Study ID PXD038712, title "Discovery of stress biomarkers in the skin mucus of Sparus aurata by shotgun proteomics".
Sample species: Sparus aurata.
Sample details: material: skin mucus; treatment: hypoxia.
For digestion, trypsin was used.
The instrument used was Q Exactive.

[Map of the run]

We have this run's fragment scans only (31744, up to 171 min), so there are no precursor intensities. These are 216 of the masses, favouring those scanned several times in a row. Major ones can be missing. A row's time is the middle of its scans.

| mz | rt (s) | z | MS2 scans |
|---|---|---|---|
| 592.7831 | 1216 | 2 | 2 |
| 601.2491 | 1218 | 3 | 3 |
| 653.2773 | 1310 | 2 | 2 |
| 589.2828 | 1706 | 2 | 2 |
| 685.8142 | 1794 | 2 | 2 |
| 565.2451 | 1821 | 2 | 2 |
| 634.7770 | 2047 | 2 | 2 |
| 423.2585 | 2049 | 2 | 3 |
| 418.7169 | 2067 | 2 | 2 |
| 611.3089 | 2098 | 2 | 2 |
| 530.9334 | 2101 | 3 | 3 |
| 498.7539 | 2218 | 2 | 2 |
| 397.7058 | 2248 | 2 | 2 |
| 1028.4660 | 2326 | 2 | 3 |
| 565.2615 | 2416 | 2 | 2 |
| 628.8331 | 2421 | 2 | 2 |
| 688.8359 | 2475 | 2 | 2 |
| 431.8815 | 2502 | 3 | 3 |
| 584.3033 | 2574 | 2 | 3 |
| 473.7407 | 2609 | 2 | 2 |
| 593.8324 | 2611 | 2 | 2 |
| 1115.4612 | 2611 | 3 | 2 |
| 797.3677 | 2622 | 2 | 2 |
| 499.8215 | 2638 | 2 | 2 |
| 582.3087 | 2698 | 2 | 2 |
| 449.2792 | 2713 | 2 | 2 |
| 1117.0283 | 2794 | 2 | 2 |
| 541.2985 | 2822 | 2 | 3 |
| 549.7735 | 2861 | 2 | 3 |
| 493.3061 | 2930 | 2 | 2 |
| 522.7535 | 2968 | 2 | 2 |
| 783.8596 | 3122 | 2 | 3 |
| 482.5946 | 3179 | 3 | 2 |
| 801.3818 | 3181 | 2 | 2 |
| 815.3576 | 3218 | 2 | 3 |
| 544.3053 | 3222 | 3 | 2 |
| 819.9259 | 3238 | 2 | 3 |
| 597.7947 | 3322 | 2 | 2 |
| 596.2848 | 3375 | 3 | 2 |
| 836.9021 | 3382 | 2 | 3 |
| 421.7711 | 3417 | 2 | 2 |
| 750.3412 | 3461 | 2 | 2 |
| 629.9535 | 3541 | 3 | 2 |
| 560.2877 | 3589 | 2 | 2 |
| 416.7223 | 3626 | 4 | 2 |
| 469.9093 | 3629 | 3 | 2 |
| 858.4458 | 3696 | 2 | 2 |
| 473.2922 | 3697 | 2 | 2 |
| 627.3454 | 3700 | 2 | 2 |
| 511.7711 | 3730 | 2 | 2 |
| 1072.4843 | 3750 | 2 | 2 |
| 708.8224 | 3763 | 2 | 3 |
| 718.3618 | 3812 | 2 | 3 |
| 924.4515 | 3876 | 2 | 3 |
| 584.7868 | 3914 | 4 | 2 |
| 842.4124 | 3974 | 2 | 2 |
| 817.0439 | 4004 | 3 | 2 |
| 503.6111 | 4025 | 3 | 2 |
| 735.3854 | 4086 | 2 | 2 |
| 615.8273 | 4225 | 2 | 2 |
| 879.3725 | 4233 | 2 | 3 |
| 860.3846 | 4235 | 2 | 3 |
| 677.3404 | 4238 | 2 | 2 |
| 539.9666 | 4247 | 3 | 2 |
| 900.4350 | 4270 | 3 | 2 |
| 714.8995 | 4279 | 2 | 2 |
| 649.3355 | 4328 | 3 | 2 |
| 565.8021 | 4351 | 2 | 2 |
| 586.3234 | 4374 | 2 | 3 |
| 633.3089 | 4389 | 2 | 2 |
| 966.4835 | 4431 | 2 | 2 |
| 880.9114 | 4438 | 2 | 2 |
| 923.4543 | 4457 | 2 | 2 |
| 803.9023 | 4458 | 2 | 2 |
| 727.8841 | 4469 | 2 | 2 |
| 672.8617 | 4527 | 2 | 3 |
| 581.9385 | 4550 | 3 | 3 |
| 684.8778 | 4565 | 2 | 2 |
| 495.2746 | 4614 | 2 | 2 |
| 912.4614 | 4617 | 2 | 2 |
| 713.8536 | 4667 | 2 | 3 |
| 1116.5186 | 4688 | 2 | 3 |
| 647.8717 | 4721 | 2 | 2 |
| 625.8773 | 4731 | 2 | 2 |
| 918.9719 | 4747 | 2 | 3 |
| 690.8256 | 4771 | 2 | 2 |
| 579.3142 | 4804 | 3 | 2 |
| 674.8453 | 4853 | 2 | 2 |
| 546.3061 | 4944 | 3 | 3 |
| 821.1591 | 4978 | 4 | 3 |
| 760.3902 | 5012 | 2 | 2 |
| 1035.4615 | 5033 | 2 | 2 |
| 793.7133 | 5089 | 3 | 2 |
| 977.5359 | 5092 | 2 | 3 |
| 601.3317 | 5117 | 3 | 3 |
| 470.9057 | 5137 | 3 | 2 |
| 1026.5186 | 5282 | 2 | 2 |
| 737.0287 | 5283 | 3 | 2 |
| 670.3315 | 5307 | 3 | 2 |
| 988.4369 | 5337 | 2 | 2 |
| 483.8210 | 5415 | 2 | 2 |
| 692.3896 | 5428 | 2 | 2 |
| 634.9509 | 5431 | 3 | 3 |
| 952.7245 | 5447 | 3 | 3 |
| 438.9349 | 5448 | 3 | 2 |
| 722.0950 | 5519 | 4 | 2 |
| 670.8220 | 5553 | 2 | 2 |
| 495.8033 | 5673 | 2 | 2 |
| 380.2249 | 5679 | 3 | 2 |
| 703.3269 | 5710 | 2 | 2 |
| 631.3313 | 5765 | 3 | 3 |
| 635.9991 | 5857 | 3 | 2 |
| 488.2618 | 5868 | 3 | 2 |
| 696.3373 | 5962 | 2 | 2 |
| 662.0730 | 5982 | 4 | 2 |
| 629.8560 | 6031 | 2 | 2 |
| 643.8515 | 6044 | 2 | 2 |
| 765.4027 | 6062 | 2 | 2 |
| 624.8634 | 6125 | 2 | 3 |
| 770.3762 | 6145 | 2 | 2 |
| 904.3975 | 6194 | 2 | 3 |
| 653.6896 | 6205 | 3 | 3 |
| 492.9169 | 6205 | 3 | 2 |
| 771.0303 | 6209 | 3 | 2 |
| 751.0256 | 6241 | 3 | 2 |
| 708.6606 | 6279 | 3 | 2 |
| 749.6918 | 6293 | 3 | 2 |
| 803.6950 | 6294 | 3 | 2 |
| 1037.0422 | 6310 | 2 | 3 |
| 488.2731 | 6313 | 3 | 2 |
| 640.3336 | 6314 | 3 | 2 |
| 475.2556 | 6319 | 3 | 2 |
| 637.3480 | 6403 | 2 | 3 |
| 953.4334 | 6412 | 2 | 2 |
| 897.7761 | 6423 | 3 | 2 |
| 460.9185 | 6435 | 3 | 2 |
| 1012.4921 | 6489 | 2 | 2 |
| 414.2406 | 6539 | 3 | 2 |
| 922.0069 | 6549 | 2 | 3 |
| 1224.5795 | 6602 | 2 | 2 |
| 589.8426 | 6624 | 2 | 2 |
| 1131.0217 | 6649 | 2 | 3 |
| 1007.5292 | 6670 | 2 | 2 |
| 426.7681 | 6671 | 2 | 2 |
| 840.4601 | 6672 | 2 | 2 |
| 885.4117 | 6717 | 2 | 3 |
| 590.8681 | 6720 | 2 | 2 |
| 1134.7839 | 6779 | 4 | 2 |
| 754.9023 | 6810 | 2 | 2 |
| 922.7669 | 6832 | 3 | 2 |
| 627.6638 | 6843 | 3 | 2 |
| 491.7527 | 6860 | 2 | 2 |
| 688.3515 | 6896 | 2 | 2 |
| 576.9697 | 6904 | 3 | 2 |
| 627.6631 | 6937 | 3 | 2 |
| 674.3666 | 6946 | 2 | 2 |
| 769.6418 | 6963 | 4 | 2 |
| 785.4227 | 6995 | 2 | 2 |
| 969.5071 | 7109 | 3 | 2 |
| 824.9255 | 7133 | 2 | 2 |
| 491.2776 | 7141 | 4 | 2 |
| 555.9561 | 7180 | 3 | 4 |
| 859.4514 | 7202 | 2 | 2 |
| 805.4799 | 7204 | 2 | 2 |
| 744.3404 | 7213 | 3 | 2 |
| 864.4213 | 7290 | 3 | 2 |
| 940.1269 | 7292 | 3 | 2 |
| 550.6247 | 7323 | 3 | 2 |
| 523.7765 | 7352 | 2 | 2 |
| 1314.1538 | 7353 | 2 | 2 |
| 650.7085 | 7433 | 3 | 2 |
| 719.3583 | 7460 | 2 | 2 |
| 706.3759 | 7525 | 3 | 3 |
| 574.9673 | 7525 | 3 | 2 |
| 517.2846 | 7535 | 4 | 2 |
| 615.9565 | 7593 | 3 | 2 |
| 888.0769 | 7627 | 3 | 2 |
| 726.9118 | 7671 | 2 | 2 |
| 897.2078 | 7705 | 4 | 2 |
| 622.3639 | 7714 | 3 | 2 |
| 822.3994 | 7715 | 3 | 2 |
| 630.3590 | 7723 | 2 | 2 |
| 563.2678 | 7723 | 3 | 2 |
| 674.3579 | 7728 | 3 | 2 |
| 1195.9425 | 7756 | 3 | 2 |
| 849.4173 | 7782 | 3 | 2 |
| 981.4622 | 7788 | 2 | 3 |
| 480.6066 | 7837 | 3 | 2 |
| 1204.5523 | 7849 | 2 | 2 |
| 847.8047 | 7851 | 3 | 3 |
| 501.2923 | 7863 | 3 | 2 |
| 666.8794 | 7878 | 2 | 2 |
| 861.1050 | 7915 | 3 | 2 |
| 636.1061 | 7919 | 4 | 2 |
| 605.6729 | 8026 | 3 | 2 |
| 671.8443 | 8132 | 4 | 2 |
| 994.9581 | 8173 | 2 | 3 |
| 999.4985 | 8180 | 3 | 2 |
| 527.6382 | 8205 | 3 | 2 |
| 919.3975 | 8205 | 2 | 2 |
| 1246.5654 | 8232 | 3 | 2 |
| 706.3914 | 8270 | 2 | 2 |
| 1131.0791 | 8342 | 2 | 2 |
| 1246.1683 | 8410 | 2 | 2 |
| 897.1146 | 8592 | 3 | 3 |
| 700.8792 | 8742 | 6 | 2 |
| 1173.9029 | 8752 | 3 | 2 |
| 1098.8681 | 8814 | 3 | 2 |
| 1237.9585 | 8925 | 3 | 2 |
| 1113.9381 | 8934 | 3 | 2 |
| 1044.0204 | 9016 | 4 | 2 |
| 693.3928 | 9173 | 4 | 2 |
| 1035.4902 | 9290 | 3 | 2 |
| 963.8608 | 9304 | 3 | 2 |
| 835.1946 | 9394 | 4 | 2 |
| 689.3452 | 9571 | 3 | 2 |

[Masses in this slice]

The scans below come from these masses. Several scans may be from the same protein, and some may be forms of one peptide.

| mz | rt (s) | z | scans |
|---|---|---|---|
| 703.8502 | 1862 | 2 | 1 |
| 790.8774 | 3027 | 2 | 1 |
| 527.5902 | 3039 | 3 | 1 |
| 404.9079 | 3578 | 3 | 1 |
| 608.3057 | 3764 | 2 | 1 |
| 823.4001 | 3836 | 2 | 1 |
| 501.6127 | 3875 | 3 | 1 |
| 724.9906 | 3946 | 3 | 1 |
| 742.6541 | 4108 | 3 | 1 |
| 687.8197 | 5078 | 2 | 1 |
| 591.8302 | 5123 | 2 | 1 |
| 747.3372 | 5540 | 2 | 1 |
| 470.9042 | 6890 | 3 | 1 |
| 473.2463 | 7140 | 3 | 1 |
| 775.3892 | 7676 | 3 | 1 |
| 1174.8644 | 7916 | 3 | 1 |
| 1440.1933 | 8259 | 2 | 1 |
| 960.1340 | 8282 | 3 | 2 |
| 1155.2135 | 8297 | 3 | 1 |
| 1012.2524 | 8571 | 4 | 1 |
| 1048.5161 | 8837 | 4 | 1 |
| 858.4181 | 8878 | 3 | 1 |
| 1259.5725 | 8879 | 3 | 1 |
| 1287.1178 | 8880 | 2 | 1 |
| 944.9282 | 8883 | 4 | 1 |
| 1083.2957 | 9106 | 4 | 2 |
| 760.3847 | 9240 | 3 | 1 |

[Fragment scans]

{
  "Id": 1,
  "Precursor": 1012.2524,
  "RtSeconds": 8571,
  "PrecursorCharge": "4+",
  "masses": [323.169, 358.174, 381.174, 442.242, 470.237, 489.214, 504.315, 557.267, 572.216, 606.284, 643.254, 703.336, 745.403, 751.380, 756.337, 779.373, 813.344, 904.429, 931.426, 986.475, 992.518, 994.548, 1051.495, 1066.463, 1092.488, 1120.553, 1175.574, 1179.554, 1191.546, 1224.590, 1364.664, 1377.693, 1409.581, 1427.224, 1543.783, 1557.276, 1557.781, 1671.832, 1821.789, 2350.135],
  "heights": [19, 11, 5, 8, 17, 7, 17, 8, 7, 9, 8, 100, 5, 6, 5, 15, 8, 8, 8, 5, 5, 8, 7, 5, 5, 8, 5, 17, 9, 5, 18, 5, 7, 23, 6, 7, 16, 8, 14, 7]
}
Leading candidate: VGAQTGAGHPPFPFPQAQAPQQHPPPLVPYPMPPQFSQ as its M+2 isotope
Match confidence: 85%
Other contenders: nothing close
Source protein: RNA helicase (DDX5, A0A671TY49)
Annotation:
- 323.169: PPQ internal
- 358.174: PYP internal
- 381.174: y3
- 470.237: PFPQ internal
- 489.214: PYPM internal
- 504.315: PPPLV internal
- 557.267: PPQFS internal
- 606.284: y5
- 703.336: y6
- 751.380: a9
- 779.373: b9
- 931.426: y8
- 1120.553: b12
- 1175.574: b23^2
- 1191.546: y10
- 1364.664: b14
- 1377.693: b27^2
- 1427.224: b28^2
- 1557.276: b30^2
- 1557.781: b30^2 iso1
- 2350.135: b23

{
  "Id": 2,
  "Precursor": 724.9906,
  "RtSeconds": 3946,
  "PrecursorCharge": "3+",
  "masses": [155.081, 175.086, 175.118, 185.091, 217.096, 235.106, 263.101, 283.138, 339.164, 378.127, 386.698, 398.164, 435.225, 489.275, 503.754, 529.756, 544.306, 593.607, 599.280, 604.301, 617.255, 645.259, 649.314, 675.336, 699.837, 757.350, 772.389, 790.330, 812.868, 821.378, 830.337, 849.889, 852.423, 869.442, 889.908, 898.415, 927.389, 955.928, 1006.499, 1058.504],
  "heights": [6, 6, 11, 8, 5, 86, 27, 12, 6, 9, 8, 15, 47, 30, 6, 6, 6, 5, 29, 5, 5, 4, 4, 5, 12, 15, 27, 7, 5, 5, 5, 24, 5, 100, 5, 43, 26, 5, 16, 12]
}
Leading candidate: DFDPGQDTYQHPPADGGSLR
Match confidence: 99%
Other contenders: nothing close
Source protein: Aconitate hydratase, mitochondrial (ACO2, A0A671U1I2)
Annotation:
- 155.081: PG internal
- 175.118: y1
- 235.106: a2
- 263.101: b2
- 283.138: PGQ internal
- 378.127: b3
- 386.698: y8^2
- 398.164: DPGQ internal
- 435.225: y9^2
- 489.275: y5
- 503.754: y10^2
- 599.280: y17^3
- 604.301: y6
- 649.314: y12^2
- 675.336: y7
- 699.837: y13^2
- 757.350: y14^2
- 772.389: y8
- 812.868: y15-NH3^2
- 821.378: y15^2
- 849.889: y16^2
- 852.423: y9-NH3
- 869.442: y9
- 889.908: y17-NH3^2
- 898.415: y17^2
- 955.928: y18^2
- 1006.499: y10

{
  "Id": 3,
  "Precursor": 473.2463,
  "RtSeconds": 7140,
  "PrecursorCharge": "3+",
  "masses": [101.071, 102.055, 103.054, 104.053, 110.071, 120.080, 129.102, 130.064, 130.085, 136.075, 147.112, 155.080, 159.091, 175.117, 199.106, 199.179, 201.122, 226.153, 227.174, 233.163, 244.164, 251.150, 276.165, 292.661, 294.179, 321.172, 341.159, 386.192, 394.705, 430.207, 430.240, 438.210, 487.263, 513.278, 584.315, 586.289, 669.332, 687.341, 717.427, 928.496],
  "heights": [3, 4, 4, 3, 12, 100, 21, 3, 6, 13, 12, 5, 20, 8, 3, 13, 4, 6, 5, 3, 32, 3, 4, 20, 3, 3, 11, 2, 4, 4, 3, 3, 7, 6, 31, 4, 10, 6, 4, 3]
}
Leading candidate: KWDVGTFPGWPK
Match confidence: 99%
Other contenders: nothing close
Source protein: Splicing factor 3a, subunit 3 (SF3A3, A0A671W3R5)
Annotation:
- 120.080: Imm-F
- 129.102: y1-H2O
- 130.085: y1-NH3
- 147.112: y1
- 155.080: PG internal
- 159.091: Imm-W
- 226.153: y2-H2O
- 244.164: y2
- 292.661: y5^2
- 341.159: PGW internal
- 430.207: b3
- 430.240: y3
- 438.210: PGWP internal
- 487.263: y4
- 584.315: y5
- 586.289: b5
- 669.332: b6-H2O
- 687.341: b6

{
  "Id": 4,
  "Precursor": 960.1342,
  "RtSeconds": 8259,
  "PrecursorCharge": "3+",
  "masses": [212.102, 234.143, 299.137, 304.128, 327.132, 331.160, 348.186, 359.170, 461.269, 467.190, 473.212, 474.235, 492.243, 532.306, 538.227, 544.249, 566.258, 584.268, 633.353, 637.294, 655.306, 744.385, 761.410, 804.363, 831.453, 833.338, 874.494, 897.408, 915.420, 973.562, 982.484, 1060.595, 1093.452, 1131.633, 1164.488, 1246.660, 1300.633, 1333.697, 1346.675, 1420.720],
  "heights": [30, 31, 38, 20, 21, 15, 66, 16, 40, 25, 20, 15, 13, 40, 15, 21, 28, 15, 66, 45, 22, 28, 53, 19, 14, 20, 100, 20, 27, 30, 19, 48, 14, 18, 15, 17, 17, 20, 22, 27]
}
Leading candidate: YYGTVAPYPNFNASSDASVLQTAINSK
Match confidence: 99%
Other contenders: nothing close
Source protein: Annexin (LOC115592787, A0A671XRZ8)
Annotation:
- 212.102: PN internal
- 234.143: y2
- 299.137: a2
- 327.132: b2
- 331.160: y3-NH3
- 348.186: y3
- 359.170: PNF internal
- 461.269: y4
- 467.190: b4-H2O
- 473.212: PNFN internal
- 532.306: y5
- 544.249: PNFNA internal
- 566.258: b5-H2O
- 584.268: b5
- 633.353: y6
- 637.294: b6-H2O
- 655.306: b6
- 744.385: y7-NH3
- 761.410: y7
- 874.494: y8
- 897.408: b8-H2O
- 915.420: b8
- 973.562: y9
- 982.484: y19^2
- 1060.595: y10
- 1131.633: y11
- 1246.660: y12
- 1333.697: y13
- 1420.720: y14

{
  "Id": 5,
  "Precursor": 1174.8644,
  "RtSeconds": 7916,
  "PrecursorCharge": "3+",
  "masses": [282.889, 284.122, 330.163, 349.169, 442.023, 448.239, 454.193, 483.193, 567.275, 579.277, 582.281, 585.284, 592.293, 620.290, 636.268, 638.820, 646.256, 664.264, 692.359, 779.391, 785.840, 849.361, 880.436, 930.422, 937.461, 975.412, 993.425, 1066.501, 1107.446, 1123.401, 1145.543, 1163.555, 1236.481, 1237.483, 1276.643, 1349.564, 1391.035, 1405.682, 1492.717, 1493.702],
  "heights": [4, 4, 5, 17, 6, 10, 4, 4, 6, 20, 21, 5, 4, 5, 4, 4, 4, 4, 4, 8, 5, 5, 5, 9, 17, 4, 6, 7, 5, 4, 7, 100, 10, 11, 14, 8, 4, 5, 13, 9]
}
Leading candidate: none found

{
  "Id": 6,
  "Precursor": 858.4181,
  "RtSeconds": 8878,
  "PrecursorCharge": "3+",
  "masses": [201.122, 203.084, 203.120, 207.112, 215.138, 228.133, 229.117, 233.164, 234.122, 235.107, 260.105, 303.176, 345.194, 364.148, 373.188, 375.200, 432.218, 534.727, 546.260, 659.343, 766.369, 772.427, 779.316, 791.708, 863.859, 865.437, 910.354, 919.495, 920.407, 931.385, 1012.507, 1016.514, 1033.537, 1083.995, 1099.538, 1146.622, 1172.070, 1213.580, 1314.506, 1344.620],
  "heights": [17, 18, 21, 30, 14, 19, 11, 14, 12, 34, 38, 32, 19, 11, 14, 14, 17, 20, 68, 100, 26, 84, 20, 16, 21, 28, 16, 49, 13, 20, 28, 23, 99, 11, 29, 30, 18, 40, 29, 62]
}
Leading candidate: YAETEGQMSTTDLLNFLLNEQR
Match confidence: 90%
Other contenders: nothing close
Source protein: Phosphoinositide phospholipase C (PLCD1, A0A671XE11)
Annotation:
- 201.122: DL-CO internal
- 207.112: a2
- 228.133: LN internal
- 229.117: DL internal
- 235.107: b2
- 303.176: y2
- 364.148: b3
- 375.200: LNF internal
- 432.218: y3
- 546.260: y4
- 659.343: y5
- 772.427: y6
- 779.316: b7
- 910.354: b8
- 919.495: y7
- 1016.514: y8-NH3
- 1033.537: y8
- 1146.622: y9
- 1314.506: b12
Further peaks fit a co-eluting peptide: AMGIMNSFVSDIFER (2+), giving b2 203.084, b3 260.105, b4 373.188, y6 766.369, y7 865.437, y8 1012.507, y9 1099.538, y10 1213.580, y11 1344.620

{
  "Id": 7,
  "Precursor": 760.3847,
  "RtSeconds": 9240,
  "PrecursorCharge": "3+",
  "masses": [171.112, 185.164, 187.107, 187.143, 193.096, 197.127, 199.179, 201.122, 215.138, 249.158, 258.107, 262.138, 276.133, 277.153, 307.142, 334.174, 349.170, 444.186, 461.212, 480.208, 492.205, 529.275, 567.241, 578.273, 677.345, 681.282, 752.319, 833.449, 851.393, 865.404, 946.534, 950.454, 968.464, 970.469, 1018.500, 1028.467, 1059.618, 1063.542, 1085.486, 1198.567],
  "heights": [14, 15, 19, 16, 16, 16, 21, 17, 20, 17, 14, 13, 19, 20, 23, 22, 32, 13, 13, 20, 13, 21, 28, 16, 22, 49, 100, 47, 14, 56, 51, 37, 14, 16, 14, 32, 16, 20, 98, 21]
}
Leading candidate: VSFQEYLTLIGYLANSMSDK
Match confidence: 90%
Other contenders: nothing close
Source protein: Protein S100-A16-like (si:ch211-105c13.3, A0A671XBP9)
Annotation:
- 171.112: IG internal
- 187.107: b2
- 187.143: LT-CO internal
- 197.127: LT-H2O internal
- 215.138: LT internal
- 249.158: YL-CO internal
- 258.107: QE internal
- 262.138: y2
- 276.133: FQ internal
- 277.153: YL internal
- 334.174: b3
- 349.170: y3
- 480.208: y4
- 492.205: SFQE internal
- 567.241: y5
- 681.282: y6
- 752.319: y7
- 865.404: y8
- 950.454: b8-H2O
- 968.464: b8
- 1028.467: y9
- 1063.542: b9-H2O
- 1085.486: y10
- 1198.567: y11

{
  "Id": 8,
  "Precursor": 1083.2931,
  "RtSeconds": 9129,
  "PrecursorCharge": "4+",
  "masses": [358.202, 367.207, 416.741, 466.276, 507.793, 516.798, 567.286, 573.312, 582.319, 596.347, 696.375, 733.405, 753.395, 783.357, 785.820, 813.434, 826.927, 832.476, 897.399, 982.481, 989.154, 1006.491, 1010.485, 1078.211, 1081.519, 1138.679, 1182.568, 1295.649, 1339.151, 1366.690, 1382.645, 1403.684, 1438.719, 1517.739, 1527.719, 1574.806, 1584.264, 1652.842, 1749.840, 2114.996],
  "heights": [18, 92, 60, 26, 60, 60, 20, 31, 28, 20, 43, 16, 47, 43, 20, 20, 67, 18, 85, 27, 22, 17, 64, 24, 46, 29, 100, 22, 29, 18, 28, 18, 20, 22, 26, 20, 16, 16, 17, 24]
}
Leading candidate: RAALPSHVVTMLDNFPTNLHPMSQFSAAITALNSESSFAR as its M+1 isotope
Match confidence: 70%
Other contenders: RAALPSHVVTMLDNFPTN(deam)LHPMSQFSAAITALNSESSFAR (confidence 15%)
Source protein: Citrate synthase (CS, A0A0B4KJH3)
Annotation, assuming the first:
- 358.202: b7-H2O^2
- 367.207: b7^2
- 416.741: b8^2
- 466.276: b9^2
- 507.793: b10-H2O^2
- 516.798: b10^2
- 567.286: y5
- 573.312: b11-H2O^2
- 582.319: b11^2
- 596.347: b6
- 696.375: b13^2
- 733.405: b7
- 753.395: b14^2
- 783.357: y7
- 826.927: b15^2
- 832.476: b8
- 897.399: y8
- 1010.485: y9
- 1081.519: y10
- 1182.568: y11
- 1295.649: y12
- 1339.151: y25^2
- 1366.690: y13
- 1403.684: y26-H2O^2
- 1517.739: b28^2
- 1652.842: b15
- 2114.996: y20

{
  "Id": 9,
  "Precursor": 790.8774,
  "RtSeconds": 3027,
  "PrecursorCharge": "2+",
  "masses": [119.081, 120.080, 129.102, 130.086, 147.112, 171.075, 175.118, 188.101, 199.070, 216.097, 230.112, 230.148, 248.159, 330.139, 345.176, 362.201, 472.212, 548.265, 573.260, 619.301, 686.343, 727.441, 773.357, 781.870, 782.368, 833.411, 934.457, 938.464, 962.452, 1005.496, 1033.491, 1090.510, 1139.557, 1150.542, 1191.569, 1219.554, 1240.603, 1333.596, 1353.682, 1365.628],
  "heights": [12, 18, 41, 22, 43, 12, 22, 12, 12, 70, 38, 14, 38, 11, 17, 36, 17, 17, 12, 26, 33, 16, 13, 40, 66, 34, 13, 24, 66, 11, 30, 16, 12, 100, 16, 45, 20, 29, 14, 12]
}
Leading candidate: RDAETLFEAGENTK
Match confidence: 99%
Other contenders: nothing close
Source protein: Annexin (LOC115592787, A0A671XRZ8)
Annotation:
- 120.080: Imm-F
- 129.102: y1-H2O
- 130.086: y1-NH3
- 147.112: y1
- 188.101: NT-CO internal
- 216.097: NT internal
- 230.148: y2-H2O
- 248.159: y2
- 345.176: y3-NH3
- 362.201: y3
- 472.212: b4
- 548.265: y5
- 573.260: b5
- 619.301: y6
- 686.343: b6
- 781.870: precursor-H2O^2
- 782.368: precursor-NH3^2
- 833.411: b7
- 934.457: a8
- 962.452: b8
- 1005.496: a9
- 1033.491: b9
- 1090.510: b10
- 1219.554: b11
- 1333.596: b12

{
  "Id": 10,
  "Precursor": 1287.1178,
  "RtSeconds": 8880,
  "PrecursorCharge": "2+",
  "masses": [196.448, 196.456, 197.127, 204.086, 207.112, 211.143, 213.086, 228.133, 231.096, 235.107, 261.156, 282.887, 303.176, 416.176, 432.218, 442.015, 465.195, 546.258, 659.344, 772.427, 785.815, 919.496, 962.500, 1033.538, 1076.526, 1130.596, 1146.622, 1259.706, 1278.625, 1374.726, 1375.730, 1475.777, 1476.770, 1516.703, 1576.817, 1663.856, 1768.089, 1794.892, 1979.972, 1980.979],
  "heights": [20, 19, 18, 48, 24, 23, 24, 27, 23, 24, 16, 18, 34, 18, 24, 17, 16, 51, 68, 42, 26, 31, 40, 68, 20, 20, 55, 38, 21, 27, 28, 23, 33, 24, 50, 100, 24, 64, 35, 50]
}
Same neutral mass as scan 6, at another charge and at about the same time. The peaks in common include that scan's y2, y3, y4, y5, y6, y7, y8 and y9.
Leading candidate: YAETEGQMSTTDLLNFLLNEQR
Match confidence: 99%
Other contenders: nothing close
Source protein: Phosphoinositide phospholipase C (PLCD1, A0A671XE11)
Annotation:
- 207.112: a2
- 213.086: ET-H2O internal
- 228.133: LN internal
- 231.096: ET internal
- 235.107: b2
- 261.156: FL internal
- 303.176: y2
- 416.176: TEGQ internal
- 432.218: y3
- 465.195: b4
- 546.258: y4
- 659.344: y5
- 772.427: y6
- 919.496: y7
- 1033.538: y8
- 1146.622: y9
- 1259.706: y10
- 1374.726: y11
- 1375.730: y11 iso1
- 1475.777: y12
- 1476.770: y12 iso1
- 1576.817: y13
- 1663.856: y14
- 1794.892: y15
- 1979.972: y17
- 1980.979: y17 iso1

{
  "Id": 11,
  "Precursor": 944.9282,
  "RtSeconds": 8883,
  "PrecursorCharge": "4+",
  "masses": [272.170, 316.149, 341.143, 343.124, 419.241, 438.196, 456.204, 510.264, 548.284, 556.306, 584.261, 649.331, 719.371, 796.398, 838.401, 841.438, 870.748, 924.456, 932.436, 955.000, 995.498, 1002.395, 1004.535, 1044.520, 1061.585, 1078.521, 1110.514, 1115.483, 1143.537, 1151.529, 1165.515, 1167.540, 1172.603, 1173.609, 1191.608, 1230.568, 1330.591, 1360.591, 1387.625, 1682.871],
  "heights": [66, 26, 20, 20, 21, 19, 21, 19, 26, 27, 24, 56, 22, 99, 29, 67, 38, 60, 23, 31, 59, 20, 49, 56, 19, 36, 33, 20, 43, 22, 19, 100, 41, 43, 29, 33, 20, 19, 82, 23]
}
Leading candidate: EGSSIGAIDSNLDWSHNFTNMLGYGDAQFTELMR
Match confidence: 90%
Other contenders: nothing close
Source protein: Citrate synthase (CS, A0A0B4KJH3)
Annotation:
- 316.149: IDS internal
- 343.124: b4-H2O
- 419.241: y3
- 456.204: b5-H2O
- 548.284: y4
- 584.261: b7-H2O
- 649.331: y5
- 796.398: y6
- 924.456: y7
- 995.498: y8
- 1110.514: y9
- 1167.540: y10
- 1387.625: y12

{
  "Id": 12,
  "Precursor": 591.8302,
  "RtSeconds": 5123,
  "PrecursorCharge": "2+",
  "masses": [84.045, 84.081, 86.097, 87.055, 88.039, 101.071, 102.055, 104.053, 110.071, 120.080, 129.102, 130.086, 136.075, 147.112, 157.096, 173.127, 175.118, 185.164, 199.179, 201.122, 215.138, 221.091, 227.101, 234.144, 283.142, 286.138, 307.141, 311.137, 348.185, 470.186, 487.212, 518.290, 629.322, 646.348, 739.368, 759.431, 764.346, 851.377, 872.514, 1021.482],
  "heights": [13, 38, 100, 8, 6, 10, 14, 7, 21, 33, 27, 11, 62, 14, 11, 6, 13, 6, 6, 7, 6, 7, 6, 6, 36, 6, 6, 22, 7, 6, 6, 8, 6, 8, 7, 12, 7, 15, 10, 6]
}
Leading candidate: YFIIQAVNSK
Match confidence: 99%
Other contenders: nothing close
Source protein: Protein O-glucosyltransferase 3 (POGLUT3, A0A671VSL9)
Annotation:
- 84.045: Imm-Q-NH3
- 84.081: Imm-K-NH3
- 86.097: Imm-L/I
- 87.055: Imm-N
- 101.071: Imm-Q
- 120.080: Imm-F
- 129.102: y1-H2O
- 130.086: y1-NH3
- 136.075: Imm-Y
- 147.112: y1
- 234.144: y2
- 283.142: a2
- 311.137: b2
- 348.185: y3
- 518.290: y5
- 629.322: y6-NH3
- 646.348: y6
- 759.431: y7
- 872.514: y8

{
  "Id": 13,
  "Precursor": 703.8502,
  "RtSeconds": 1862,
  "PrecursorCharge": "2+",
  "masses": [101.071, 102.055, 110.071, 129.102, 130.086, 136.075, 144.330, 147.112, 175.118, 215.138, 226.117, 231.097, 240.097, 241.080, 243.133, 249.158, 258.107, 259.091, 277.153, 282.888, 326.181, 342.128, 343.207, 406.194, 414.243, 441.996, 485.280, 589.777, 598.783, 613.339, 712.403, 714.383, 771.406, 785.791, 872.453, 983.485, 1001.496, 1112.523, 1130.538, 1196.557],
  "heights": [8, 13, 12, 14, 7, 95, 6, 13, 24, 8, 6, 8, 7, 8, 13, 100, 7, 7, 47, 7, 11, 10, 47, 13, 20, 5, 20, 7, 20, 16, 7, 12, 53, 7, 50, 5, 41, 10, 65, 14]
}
Leading candidate: YLEETGTQAAPAR
Match confidence: 99%
Other contenders: nothing close
Source protein: L3MBTL histone methyl-lysine binding protein 1b (l3mbtl1b, A0A671UJG8)
Annotation:
- 101.071: Imm-Q
- 102.055: Imm-E
- 136.075: Imm-Y
- 175.118: y1
- 215.138: LE-CO internal
- 231.097: ET internal
- 241.080: EE-H2O internal
- 243.133: LE internal
- 249.158: a2
- 259.091: EE internal
- 277.153: b2
- 326.181: y3-NH3
- 343.207: y3
- 406.194: b3
- 414.243: y4
- 485.280: y5
- 613.339: y6
- 714.383: y7
- 771.406: y8
- 872.453: y9
- 983.485: y10-H2O
- 1001.496: y10
- 1112.523: y11-H2O
- 1130.538: y11

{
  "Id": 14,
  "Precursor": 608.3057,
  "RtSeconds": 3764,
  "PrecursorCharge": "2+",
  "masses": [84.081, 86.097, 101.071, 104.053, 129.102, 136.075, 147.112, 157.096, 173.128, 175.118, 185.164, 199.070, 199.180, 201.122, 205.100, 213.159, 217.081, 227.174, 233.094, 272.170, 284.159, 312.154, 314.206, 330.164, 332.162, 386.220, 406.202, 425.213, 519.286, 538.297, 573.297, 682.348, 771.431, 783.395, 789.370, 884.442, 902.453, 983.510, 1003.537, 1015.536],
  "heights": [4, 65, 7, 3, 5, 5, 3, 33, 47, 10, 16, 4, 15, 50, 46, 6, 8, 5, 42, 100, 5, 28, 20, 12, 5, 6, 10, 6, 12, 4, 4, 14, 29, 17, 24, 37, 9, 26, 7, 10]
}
Leading candidate: TMVTTYLGSSR
Match confidence: 99%
Other contenders: nothing close
Source protein: Protein S100-A16-like (si:ch211-105c13.3, A0A671XBP9)
Annotation:
- 86.097: Imm-L/I
- 104.053: Imm-M
- 136.075: Imm-Y
- 175.118: y1
- 205.100: a2
- 233.094: b2
- 332.162: b3
- 406.202: y4
- 519.286: y5
- 682.348: y6
- 783.395: y7
- 884.442: y8
- 983.510: y9
Further peaks fit a co-eluting peptide: TVLISESVDPR (2+), giving b2 201.122, y2 272.170, b3 314.206, y5 573.297, y7 789.370, y8 902.453, y9 1015.536

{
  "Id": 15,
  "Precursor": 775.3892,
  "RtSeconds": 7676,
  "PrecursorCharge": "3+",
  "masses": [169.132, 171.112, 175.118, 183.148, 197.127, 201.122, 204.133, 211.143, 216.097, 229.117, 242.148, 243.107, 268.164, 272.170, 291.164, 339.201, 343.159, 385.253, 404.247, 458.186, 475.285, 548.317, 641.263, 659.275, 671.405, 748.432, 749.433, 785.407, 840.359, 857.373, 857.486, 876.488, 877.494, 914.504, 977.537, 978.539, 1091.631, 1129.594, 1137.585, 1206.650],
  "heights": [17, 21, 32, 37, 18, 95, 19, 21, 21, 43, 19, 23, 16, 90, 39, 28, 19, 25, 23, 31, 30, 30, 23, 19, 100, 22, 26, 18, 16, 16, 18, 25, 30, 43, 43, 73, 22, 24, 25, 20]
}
Leading candidate: QNWTEPTPIQSQGWPVALSGK
Match confidence: 90%
Other contenders: nothing close
Source protein: a variant or close relative of RNA helicase (DDX5, A0A671TY49)
Annotation:
- 204.133: y2
- 243.107: b2
- 268.164: PVA internal
- 291.164: y3
- 339.201: PIQ internal
- 404.247: y4
- 475.285: y5
- 641.263: b5-H2O
- 659.275: b5
- 671.405: y7
- 857.373: b7
- 857.486: y8
- 914.504: y9
- 1129.594: y11
Further peaks fit a co-eluting peptide: DINDLTQSIYIPR (2+), giving y1 175.118, b2 229.117, y2 272.170, b3 343.159, y3 385.253, b4 458.186, y4 548.317, y6 748.432, y7 876.488, y8 977.537

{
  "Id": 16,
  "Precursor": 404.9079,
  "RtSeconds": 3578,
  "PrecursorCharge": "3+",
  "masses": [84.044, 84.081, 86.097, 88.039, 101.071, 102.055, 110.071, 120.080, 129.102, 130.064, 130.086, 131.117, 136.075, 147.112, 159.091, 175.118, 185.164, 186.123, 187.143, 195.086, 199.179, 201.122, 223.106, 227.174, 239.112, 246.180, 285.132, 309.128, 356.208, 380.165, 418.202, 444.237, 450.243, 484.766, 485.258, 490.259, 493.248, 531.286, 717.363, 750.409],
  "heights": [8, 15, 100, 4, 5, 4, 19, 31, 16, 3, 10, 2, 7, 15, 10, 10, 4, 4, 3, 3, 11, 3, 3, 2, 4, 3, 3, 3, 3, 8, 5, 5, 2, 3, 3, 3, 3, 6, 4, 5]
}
Leading candidate: LLQFHQTVVK
Match confidence: 90%
Other contenders: nothing close
Source protein: Glutathione S-transferase LANCL1 (LANCL1, A0A671WZI2)
Annotation:
- 84.044: Imm-Q-NH3
- 84.081: Imm-K-NH3
- 86.097: Imm-L/I
- 101.071: Imm-Q
- 110.071: Imm-H
- 120.080: Imm-F
- 129.102: y1-H2O
- 130.086: y1-NH3
- 147.112: y1
- 199.179: a2
- 201.122: TV internal
- 227.174: b2
- 246.180: y2
- 356.208: y6^2
- 484.766: y8-H2O^2
- 485.258: y8-NH3^2
Further peaks fit a co-eluting peptide: HGNALWLNER (3+), giving y1 175.118, b2 195.086, b3 309.128, b4 380.165, y3 418.202, y4 531.286, y5 717.363

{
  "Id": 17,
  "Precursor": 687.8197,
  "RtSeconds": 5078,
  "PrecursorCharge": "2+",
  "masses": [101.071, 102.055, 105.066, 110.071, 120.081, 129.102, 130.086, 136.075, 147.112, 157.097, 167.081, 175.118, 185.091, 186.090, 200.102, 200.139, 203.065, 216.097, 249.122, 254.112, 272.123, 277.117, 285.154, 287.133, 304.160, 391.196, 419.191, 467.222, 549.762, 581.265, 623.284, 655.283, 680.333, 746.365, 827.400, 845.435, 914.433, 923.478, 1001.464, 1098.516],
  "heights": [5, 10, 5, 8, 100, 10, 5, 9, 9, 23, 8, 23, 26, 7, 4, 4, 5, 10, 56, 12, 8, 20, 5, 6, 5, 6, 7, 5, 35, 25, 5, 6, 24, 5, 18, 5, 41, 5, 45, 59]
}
Leading candidate: FEPSSFVNYER
Match confidence: 99%
Other contenders: nothing close
Source protein: Aconitate hydratase, mitochondrial (ACO2, A0A671U1I2)
Annotation:
- 102.055: Imm-E
- 120.081: Imm-F
- 136.075: Imm-Y
- 157.097: PS-CO internal
- 167.081: PS-H2O internal
- 175.118: y1
- 185.091: PS internal
- 249.122: a2
- 254.112: PSS-H2O internal
- 272.123: PSS internal
- 277.117: b2
- 287.133: y2-NH3
- 304.160: y2
- 419.191: PSSF internal
- 467.222: y3
- 549.762: y9^2
- 581.265: y4
- 680.333: y5
- 827.400: y6
- 914.433: y7
- 1001.464: y8
- 1098.516: y9

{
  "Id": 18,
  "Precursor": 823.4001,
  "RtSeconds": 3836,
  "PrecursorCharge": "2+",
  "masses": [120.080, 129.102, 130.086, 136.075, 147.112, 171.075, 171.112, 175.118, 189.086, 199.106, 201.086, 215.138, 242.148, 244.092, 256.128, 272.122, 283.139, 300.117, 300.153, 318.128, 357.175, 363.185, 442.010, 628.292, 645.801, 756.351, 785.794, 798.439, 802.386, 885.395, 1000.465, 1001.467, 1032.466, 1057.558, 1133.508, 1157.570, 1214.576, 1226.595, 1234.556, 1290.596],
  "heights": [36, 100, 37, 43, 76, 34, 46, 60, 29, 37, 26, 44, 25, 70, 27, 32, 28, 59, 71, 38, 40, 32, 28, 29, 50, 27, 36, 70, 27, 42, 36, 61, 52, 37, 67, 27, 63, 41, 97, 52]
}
Leading candidate: (ac)-SAASTETSAPLPTAGSR
Match confidence: 90%
Other contenders: nothing close
Source protein: Protein phosphatase 1, regulatory (inhibitor) subunit 14C (PPP1R14C, A0A671WAB6)
Annotation:
- 175.118: y1
- 201.086: b2
- 272.122: b3
- 798.439: y8
- 1057.558: y11

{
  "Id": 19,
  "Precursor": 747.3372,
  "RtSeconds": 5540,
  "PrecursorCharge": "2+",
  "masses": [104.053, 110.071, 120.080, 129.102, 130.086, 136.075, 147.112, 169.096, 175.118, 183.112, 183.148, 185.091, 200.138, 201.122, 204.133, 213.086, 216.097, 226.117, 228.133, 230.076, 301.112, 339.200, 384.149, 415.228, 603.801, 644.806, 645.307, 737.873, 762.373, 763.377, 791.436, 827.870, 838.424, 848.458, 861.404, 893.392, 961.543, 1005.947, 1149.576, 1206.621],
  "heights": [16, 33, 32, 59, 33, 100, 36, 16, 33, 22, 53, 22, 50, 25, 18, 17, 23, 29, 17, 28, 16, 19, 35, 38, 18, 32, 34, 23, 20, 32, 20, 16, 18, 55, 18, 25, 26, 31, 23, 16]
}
Leading candidate: DNDPDVDLFATSGK
Match confidence: 90%
Other contenders: nothing close
Source protein: WASH complex subunit 2-like (washc2c, A0A671YUX0)
Annotation:
- 120.080: Imm-F
- 129.102: y1-H2O
- 130.086: y1-NH3
- 147.112: y1
- 204.133: y2
- 230.076: b2
- 838.424: y8
- 1149.576: y11
Further peaks fit a co-eluting peptide: QSAGGMLGPGVYLSR (2+), giving y1 175.118, b2 216.097, y7 791.436, y8 848.458, y9 961.543, y12 1206.621

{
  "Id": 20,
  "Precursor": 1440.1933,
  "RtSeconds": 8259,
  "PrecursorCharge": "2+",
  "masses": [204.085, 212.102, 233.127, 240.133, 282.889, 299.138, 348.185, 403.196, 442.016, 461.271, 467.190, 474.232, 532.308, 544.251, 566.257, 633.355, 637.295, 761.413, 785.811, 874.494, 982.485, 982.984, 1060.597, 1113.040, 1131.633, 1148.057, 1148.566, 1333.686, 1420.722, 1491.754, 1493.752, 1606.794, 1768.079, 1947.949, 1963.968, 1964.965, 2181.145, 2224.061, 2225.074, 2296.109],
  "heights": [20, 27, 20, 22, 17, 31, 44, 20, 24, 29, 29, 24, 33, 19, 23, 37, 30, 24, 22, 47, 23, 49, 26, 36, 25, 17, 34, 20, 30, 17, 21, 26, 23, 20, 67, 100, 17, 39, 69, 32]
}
Relative to scan 4, the neutral mass is about 0.99 Da heavier. Recurring here: scan 4's y5, y6, y7, y8, y10, y11, y13 and y14. Moved by the same mass, divided by the ion's charge: scan 4's y19^2 to 982.984.
Leading candidate: YYGTVAPYPNFN(deam)ASSDASVLQTAINSK
Match confidence: 80%
Other contenders: YYGTVAPYPN(deam)FNASSDASVLQTAINSK (confidence 15%)
Source protein: Annexin (LOC115592787, A0A671XRZ8)
Annotation, assuming the first:
- 212.102: PN internal
- 299.138: a2
- 348.185: y3
- 461.271: y4
- 467.190: b4-H2O
- 532.308: y5
- 566.257: b5-H2O
- 633.355: y6
- 637.295: b6-H2O
- 761.413: y7
- 874.494: y8
- 982.984: y19^2
- 1060.597: y10
- 1113.040: y21^2
- 1131.633: y11
- 1148.566: y22^2
- 1333.686: y13
- 1420.722: y14
- 1491.754: y15
- 1606.794: y16
- 1947.949: y19-NH3
- 1964.965: y19
- 2225.074: y21
- 2296.109: y22

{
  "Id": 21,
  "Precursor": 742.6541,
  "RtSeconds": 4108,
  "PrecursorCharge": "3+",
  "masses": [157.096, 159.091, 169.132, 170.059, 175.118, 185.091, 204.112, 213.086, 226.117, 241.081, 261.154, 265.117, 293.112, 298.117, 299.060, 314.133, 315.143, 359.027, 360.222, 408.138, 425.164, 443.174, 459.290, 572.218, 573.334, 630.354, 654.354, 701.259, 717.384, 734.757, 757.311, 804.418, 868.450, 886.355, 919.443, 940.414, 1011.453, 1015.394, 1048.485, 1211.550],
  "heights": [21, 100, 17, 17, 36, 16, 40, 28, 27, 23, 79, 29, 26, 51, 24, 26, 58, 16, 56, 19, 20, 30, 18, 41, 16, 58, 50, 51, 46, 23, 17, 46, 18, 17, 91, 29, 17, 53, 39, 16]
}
Leading candidate: WQPDTEEEYEDSSGNVVNK
Match confidence: 99%
Other contenders: nothing close
Source protein: Splicing factor 3a, subunit 3 (SF3A3, A0A671W3R5)
Annotation:
- 159.091: Imm-W
- 185.091: PD-CO internal
- 213.086: PD internal
- 226.117: QP internal
- 261.154: y2
- 265.117: EY-CO internal
- 293.112: EY internal
- 298.117: b2-NH3
- 314.133: PDT internal
- 315.143: b2
- 360.222: y3
- 408.138: YED internal
- 443.174: PDTE internal
- 459.290: y4
- 572.218: PDTEE internal
- 573.334: y5
- 630.354: y6
- 701.259: PDTEEE internal
- 717.384: y7
- 757.311: b6
- 804.418: y8
- 886.355: b7
- 919.443: y9
- 1015.394: b8
- 1048.485: y10
- 1211.550: y11

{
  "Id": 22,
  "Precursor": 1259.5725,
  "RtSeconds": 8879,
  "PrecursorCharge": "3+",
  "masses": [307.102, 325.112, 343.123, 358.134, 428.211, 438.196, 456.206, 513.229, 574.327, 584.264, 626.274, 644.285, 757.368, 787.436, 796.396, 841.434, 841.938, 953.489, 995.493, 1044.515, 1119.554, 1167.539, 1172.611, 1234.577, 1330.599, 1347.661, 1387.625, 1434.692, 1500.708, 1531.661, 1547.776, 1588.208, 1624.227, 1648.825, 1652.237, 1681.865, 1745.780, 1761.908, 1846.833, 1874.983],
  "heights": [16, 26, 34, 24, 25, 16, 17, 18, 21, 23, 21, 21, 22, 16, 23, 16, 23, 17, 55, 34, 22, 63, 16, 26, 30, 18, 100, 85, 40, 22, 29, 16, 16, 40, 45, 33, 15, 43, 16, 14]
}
Same neutral mass as scan 11, at another charge and at about the same time. Recurring here: scan 11's y6, y8, y10 and y12.
Leading candidate: EGSSIGAIDSNLDWSHNFTNMLGYGDAQFTELMR
Match confidence: 90%
Other contenders: nothing close
Source protein: Citrate synthase (CS, A0A0B4KJH3)
Annotation:
- 343.123: b4-H2O
- 456.206: b5-H2O
- 513.229: b6-H2O
- 584.264: b7-H2O
- 796.396: y6
- 995.493: y8
- 1167.539: y10
- 1330.599: y11
- 1387.625: y12
- 1500.708: y13
- 1531.661: y26^2
- 1588.208: y27^2
- 1652.237: y29^2
- 1745.780: y15
- 1846.833: y16
Further peaks fit a co-eluting peptide: DELGASAILTISLDNSMGGVATQVR (2+), giving y5 574.327, b7 644.285, b8 757.368, y8 787.436, y11 1119.554, y12 1234.577, y13 1347.661, y14 1434.692, y15 1547.776, y16 1648.825, y17 1761.908, y18 1874.983

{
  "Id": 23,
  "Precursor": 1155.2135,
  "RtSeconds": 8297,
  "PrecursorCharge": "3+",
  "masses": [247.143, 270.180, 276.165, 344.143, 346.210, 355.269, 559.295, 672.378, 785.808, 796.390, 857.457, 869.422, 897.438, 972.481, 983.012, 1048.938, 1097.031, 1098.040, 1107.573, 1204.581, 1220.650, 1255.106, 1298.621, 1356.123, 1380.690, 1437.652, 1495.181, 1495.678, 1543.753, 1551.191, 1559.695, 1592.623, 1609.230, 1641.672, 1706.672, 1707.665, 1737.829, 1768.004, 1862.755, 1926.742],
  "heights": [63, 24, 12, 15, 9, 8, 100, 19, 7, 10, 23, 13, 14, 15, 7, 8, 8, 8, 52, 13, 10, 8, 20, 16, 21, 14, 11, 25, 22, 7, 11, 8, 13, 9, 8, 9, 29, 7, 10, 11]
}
Leading candidate: FVVEDYDSTSQNDLIGHYC(cam)LPLTSVQSGYR
Match confidence: 99%
Other contenders: nothing close
Source protein: Phosphoinositide phospholipase C (PLCD1, A0A671XE11)
Annotation:
- 247.143: b2
- 344.143: VED internal
- 346.210: b3
- 796.390: y7
- 869.422: y15^2
- 897.438: y8
- 1097.031: y19^2
- 1107.573: y10
- 1204.581: y21^2
- 1220.650: y11
- 1255.106: y22^2
- 1298.621: y23^2
- 1356.123: y24^2
- 1380.690: y12
- 1437.652: y25^2
- 1495.181: y26^2
- 1495.678: y26^2 iso1
- 1543.753: y13
- 1551.191: y27-NH3^2
- 1559.695: y27^2
- 1609.230: y28^2
- 1737.829: y15

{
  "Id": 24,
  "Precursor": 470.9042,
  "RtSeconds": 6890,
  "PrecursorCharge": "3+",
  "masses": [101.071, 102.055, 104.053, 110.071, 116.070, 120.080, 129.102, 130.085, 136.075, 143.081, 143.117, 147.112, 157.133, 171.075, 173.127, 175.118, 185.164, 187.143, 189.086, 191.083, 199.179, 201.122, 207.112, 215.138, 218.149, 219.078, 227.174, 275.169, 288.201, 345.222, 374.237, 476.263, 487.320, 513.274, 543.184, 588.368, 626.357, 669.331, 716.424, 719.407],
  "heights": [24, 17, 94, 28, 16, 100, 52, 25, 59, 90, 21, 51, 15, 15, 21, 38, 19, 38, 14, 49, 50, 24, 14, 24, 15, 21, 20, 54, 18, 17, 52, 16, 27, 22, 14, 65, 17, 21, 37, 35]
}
Leading candidate: SMSTDGLMTLVGAK
Match confidence: 99%
Other contenders: nothing close
Source protein: Citrate synthase (CS, A0A0B4KJH3)
Annotation:
- 104.053: Imm-M
- 129.102: y1-H2O
- 130.085: y1-NH3
- 147.112: y1
- 191.083: a2
- 201.122: y2-NH3
- 218.149: y2
- 219.078: b2
- 275.169: y3
- 374.237: y4
- 487.320: y5
- 588.368: y6
- 719.407: y7

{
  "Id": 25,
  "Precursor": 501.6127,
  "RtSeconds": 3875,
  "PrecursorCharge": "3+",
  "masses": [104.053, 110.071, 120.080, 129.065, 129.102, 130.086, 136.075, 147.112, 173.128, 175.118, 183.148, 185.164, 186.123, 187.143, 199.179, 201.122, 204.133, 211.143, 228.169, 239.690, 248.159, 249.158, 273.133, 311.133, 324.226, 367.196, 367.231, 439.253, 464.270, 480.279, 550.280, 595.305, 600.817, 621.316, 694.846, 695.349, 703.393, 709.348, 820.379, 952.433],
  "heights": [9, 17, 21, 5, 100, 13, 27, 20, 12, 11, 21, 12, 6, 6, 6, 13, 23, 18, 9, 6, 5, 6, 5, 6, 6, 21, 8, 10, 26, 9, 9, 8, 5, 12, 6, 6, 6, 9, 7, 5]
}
Leading candidate: VKPLLDQNDLYGK
Match confidence: 99%
Other contenders: nothing close
Source protein: Splicing factor 3a, subunit 3 (SF3A3, A0A671W3R5)
Annotation:
- 129.102: y1-H2O
- 130.086: y1-NH3
- 136.075: Imm-Y
- 147.112: y1
- 186.123: y2-H2O
- 204.133: y2
- 211.143: b2-NH3
- 228.169: b2
- 324.226: PLL internal
- 367.196: y3
- 439.253: PLLD internal
- 480.279: y4
- 595.305: y5
- 709.348: y6
- 820.379: y7-NH3
- 952.433: y8

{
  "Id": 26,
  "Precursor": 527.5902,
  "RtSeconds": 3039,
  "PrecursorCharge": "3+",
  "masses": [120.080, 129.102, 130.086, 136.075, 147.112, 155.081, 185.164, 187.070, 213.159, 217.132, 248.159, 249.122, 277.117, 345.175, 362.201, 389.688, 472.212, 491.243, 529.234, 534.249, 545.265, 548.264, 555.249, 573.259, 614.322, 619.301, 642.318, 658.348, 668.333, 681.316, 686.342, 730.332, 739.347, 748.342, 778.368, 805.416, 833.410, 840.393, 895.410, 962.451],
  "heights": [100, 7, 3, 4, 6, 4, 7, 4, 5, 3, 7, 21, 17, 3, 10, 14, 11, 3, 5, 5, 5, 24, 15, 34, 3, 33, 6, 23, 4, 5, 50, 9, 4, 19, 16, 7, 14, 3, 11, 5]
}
Same neutral mass as scan 9, in a different charge state and at about the same time. The peaks in common include that scan's b6, b7, b8, y1, y2, y3, y5 and y6.
Leading candidate: RDAETLFEAGENTK
Match confidence: 99%
Other contenders: nothing close
Source protein: Annexin (LOC115592787, A0A671XRZ8)
Annotation:
- 120.080: Imm-F
- 129.102: y1-H2O
- 130.086: y1-NH3
- 147.112: y1
- 187.070: DA internal
- 248.159: y2
- 249.122: FE-CO internal
- 277.117: FE internal
- 345.175: y3-NH3
- 362.201: y3
- 472.212: b4
- 491.243: y4
- 545.265: a5
- 548.264: y5
- 555.249: b5-H2O
- 573.259: b5
- 619.301: y6
- 658.348: a6
- 668.333: b6-H2O
- 686.342: b6
- 730.332: y7-H2O
- 748.342: y7
- 805.416: a7
- 833.410: b7
- 895.410: y8
- 962.451: b8

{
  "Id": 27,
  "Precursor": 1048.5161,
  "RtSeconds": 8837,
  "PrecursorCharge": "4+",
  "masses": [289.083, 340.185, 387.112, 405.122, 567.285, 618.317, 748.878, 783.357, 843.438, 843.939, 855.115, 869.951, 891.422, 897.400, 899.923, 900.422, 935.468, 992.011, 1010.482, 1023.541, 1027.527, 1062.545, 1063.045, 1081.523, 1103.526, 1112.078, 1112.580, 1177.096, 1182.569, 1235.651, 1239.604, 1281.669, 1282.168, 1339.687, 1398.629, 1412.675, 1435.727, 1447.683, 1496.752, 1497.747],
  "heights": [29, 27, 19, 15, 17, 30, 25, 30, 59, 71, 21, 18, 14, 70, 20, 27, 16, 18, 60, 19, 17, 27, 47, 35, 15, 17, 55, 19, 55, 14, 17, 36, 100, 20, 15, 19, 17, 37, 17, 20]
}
Leading candidate: AALPSHVVTMLDNFPTNLHPM(ox)SQFSAAITALNSESSFAR as its M+2 isotope
Match confidence: 30%
Other contenders: AALPSHVVTMLDNFPTN(deam)LHPM(ox)SQFSAAITALNSESSFAR as its M+1 isotope (confidence 20%); AALPSHVVTMLDNFPTNLHPM(ox)SQ(deam)FSAAITALNSESSFAR as its M+1 isotope (confidence 5%)
Source protein: Citrate synthase (CS, A0A0B4KJH3), if the peptide is right
Annotation, assuming the first:
- 567.285: y5
- 618.317: b12^2
- 748.878: b14^2
- 783.357: y7
- 897.400: y8
- 1010.482: y9
- 1081.523: y10
- 1182.569: y11
- 1235.651: b12
- 1447.683: b27^2
- 1496.752: b14
- 1497.747: b14 iso1

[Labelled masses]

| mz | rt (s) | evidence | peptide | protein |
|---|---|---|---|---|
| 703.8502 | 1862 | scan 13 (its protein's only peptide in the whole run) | YLEETGTQAAPAR | l3mbtl1b (rests on one peptide) |
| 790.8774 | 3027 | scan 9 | RDAETLFEAGENTK | Annexin (A0A671XRZ8) |
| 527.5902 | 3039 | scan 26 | RDAETLFEAGENTK | Annexin (A0A671XRZ8) |
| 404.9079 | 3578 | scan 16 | LLQFHQTVVK | LANCL1 |
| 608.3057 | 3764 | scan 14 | TMVTTYLGSSR | si:ch211-105c13.3 |
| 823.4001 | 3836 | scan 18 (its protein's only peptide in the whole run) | (ac)-SAASTETSAPLPTAGSR | PPP1R14C (rests on one peptide) |
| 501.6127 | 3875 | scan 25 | VKPLLDQNDLYGK | SF3A3 |
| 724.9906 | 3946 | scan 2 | DFDPGQDTYQHPPADGGSLR | ACO2 |
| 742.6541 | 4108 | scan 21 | WQPDTEEEYEDSSGNVVNK | SF3A3 |
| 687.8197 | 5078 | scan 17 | FEPSSFVNYER | ACO2 |
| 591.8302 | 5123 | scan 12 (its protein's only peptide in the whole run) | YFIIQAVNSK | POGLUT3 (rests on one peptide) |
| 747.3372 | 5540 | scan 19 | DNDPDVDLFATSGK | washc2c |
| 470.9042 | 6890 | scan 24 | SMSTDGLMTLVGAK | Citrate synthase (A0A0B4KJH3) |
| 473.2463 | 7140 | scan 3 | KWDVGTFPGWPK | SF3A3 |
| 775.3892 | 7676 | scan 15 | QNWTEPTPIQSQGWPVALSGK | a variant or close relative of DDX5 |
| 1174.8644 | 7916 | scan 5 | unlabelled | - |
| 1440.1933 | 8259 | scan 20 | YYGTVAPYPNFN(deam)ASSDASVLQTAINSK (site uncertain) | Annexin (A0A671XRZ8) |
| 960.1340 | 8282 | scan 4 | YYGTVAPYPNFNASSDASVLQTAINSK | Annexin (A0A671XRZ8) |
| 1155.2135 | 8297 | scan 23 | FVVEDYDSTSQNDLIGHYC(cam)LPLTSVQSGYR | PLCD1 |
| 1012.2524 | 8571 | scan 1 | VGAQTGAGHPPFPFPQAQAPQQHPPPLVPYPMPPQFSQ as its M+2 isotope | DDX5 |
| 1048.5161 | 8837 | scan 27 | AALPSHVVTMLDNFPTNLHPM(ox)SQFSAAITALNSESSFAR as its M+2 isotope (only a guess) | Citrate synthase (A0A0B4KJH3), if the peptide is right |
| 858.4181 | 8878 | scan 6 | YAETEGQMSTTDLLNFLLNEQR | PLCD1 |
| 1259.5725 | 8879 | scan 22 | EGSSIGAIDSNLDWSHNFTNMLGYGDAQFTELMR | Citrate synthase (A0A0B4KJH3) |
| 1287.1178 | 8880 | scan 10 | YAETEGQMSTTDLLNFLLNEQR | PLCD1 |
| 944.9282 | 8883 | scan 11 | EGSSIGAIDSNLDWSHNFTNMLGYGDAQFTELMR | Citrate synthase (A0A0B4KJH3) |
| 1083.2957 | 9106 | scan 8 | RAALPSHVVTMLDNFPTNLHPMSQFSAAITALNSESSFAR as its M+1 isotope (modification uncertain) | Citrate synthase (A0A0B4KJH3) |
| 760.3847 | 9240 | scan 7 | VSFQEYLTLIGYLANSMSDK | si:ch211-105c13.3 |

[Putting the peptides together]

- Scans 1 and 15: 2 peptides of RNA helicase (DDX5, A0A671TY49) or of its close relatives.
- Scans 2 and 17: 2 peptides of Aconitate hydratase, mitochondrial (ACO2, A0A671U1I2). These scans cover residues 39-49 and 538-557 of its 782 residues.
- Scans 3, 21 and 25: 3 peptides of Splicing factor 3a, subunit 3 (SF3A3, A0A671W3R5). These scans cover residues 200-212, 220-231 and 471-489 of its 501 residues.
- Scans 4, 9, 20 and 26: 2 peptides of Annexin (LOC115592787, A0A671XRZ8). These scans cover residues 32-58 and 201-214 of its 346 residues.
- Scans 6, 10 and 23: 2 peptides of Phosphoinositide phospholipase C (PLCD1, A0A671XE11). These scans cover residues 247-268 and 728-757 of its 784 residues.
- Scans 7 and 14: 2 peptides of Protein S100-A16-like (si:ch211-105c13.3, A0A671XBP9). These scans cover residues 7-17 and 63-82 of its 96 residues.
- Scans 8, 11, 22 and 24: 3 peptides of Citrate synthase (CS, A0A0B4KJH3). These scans cover residues 147-186, 226-259 and 454-467 of its 469 residues. Scan 27 may belong here too.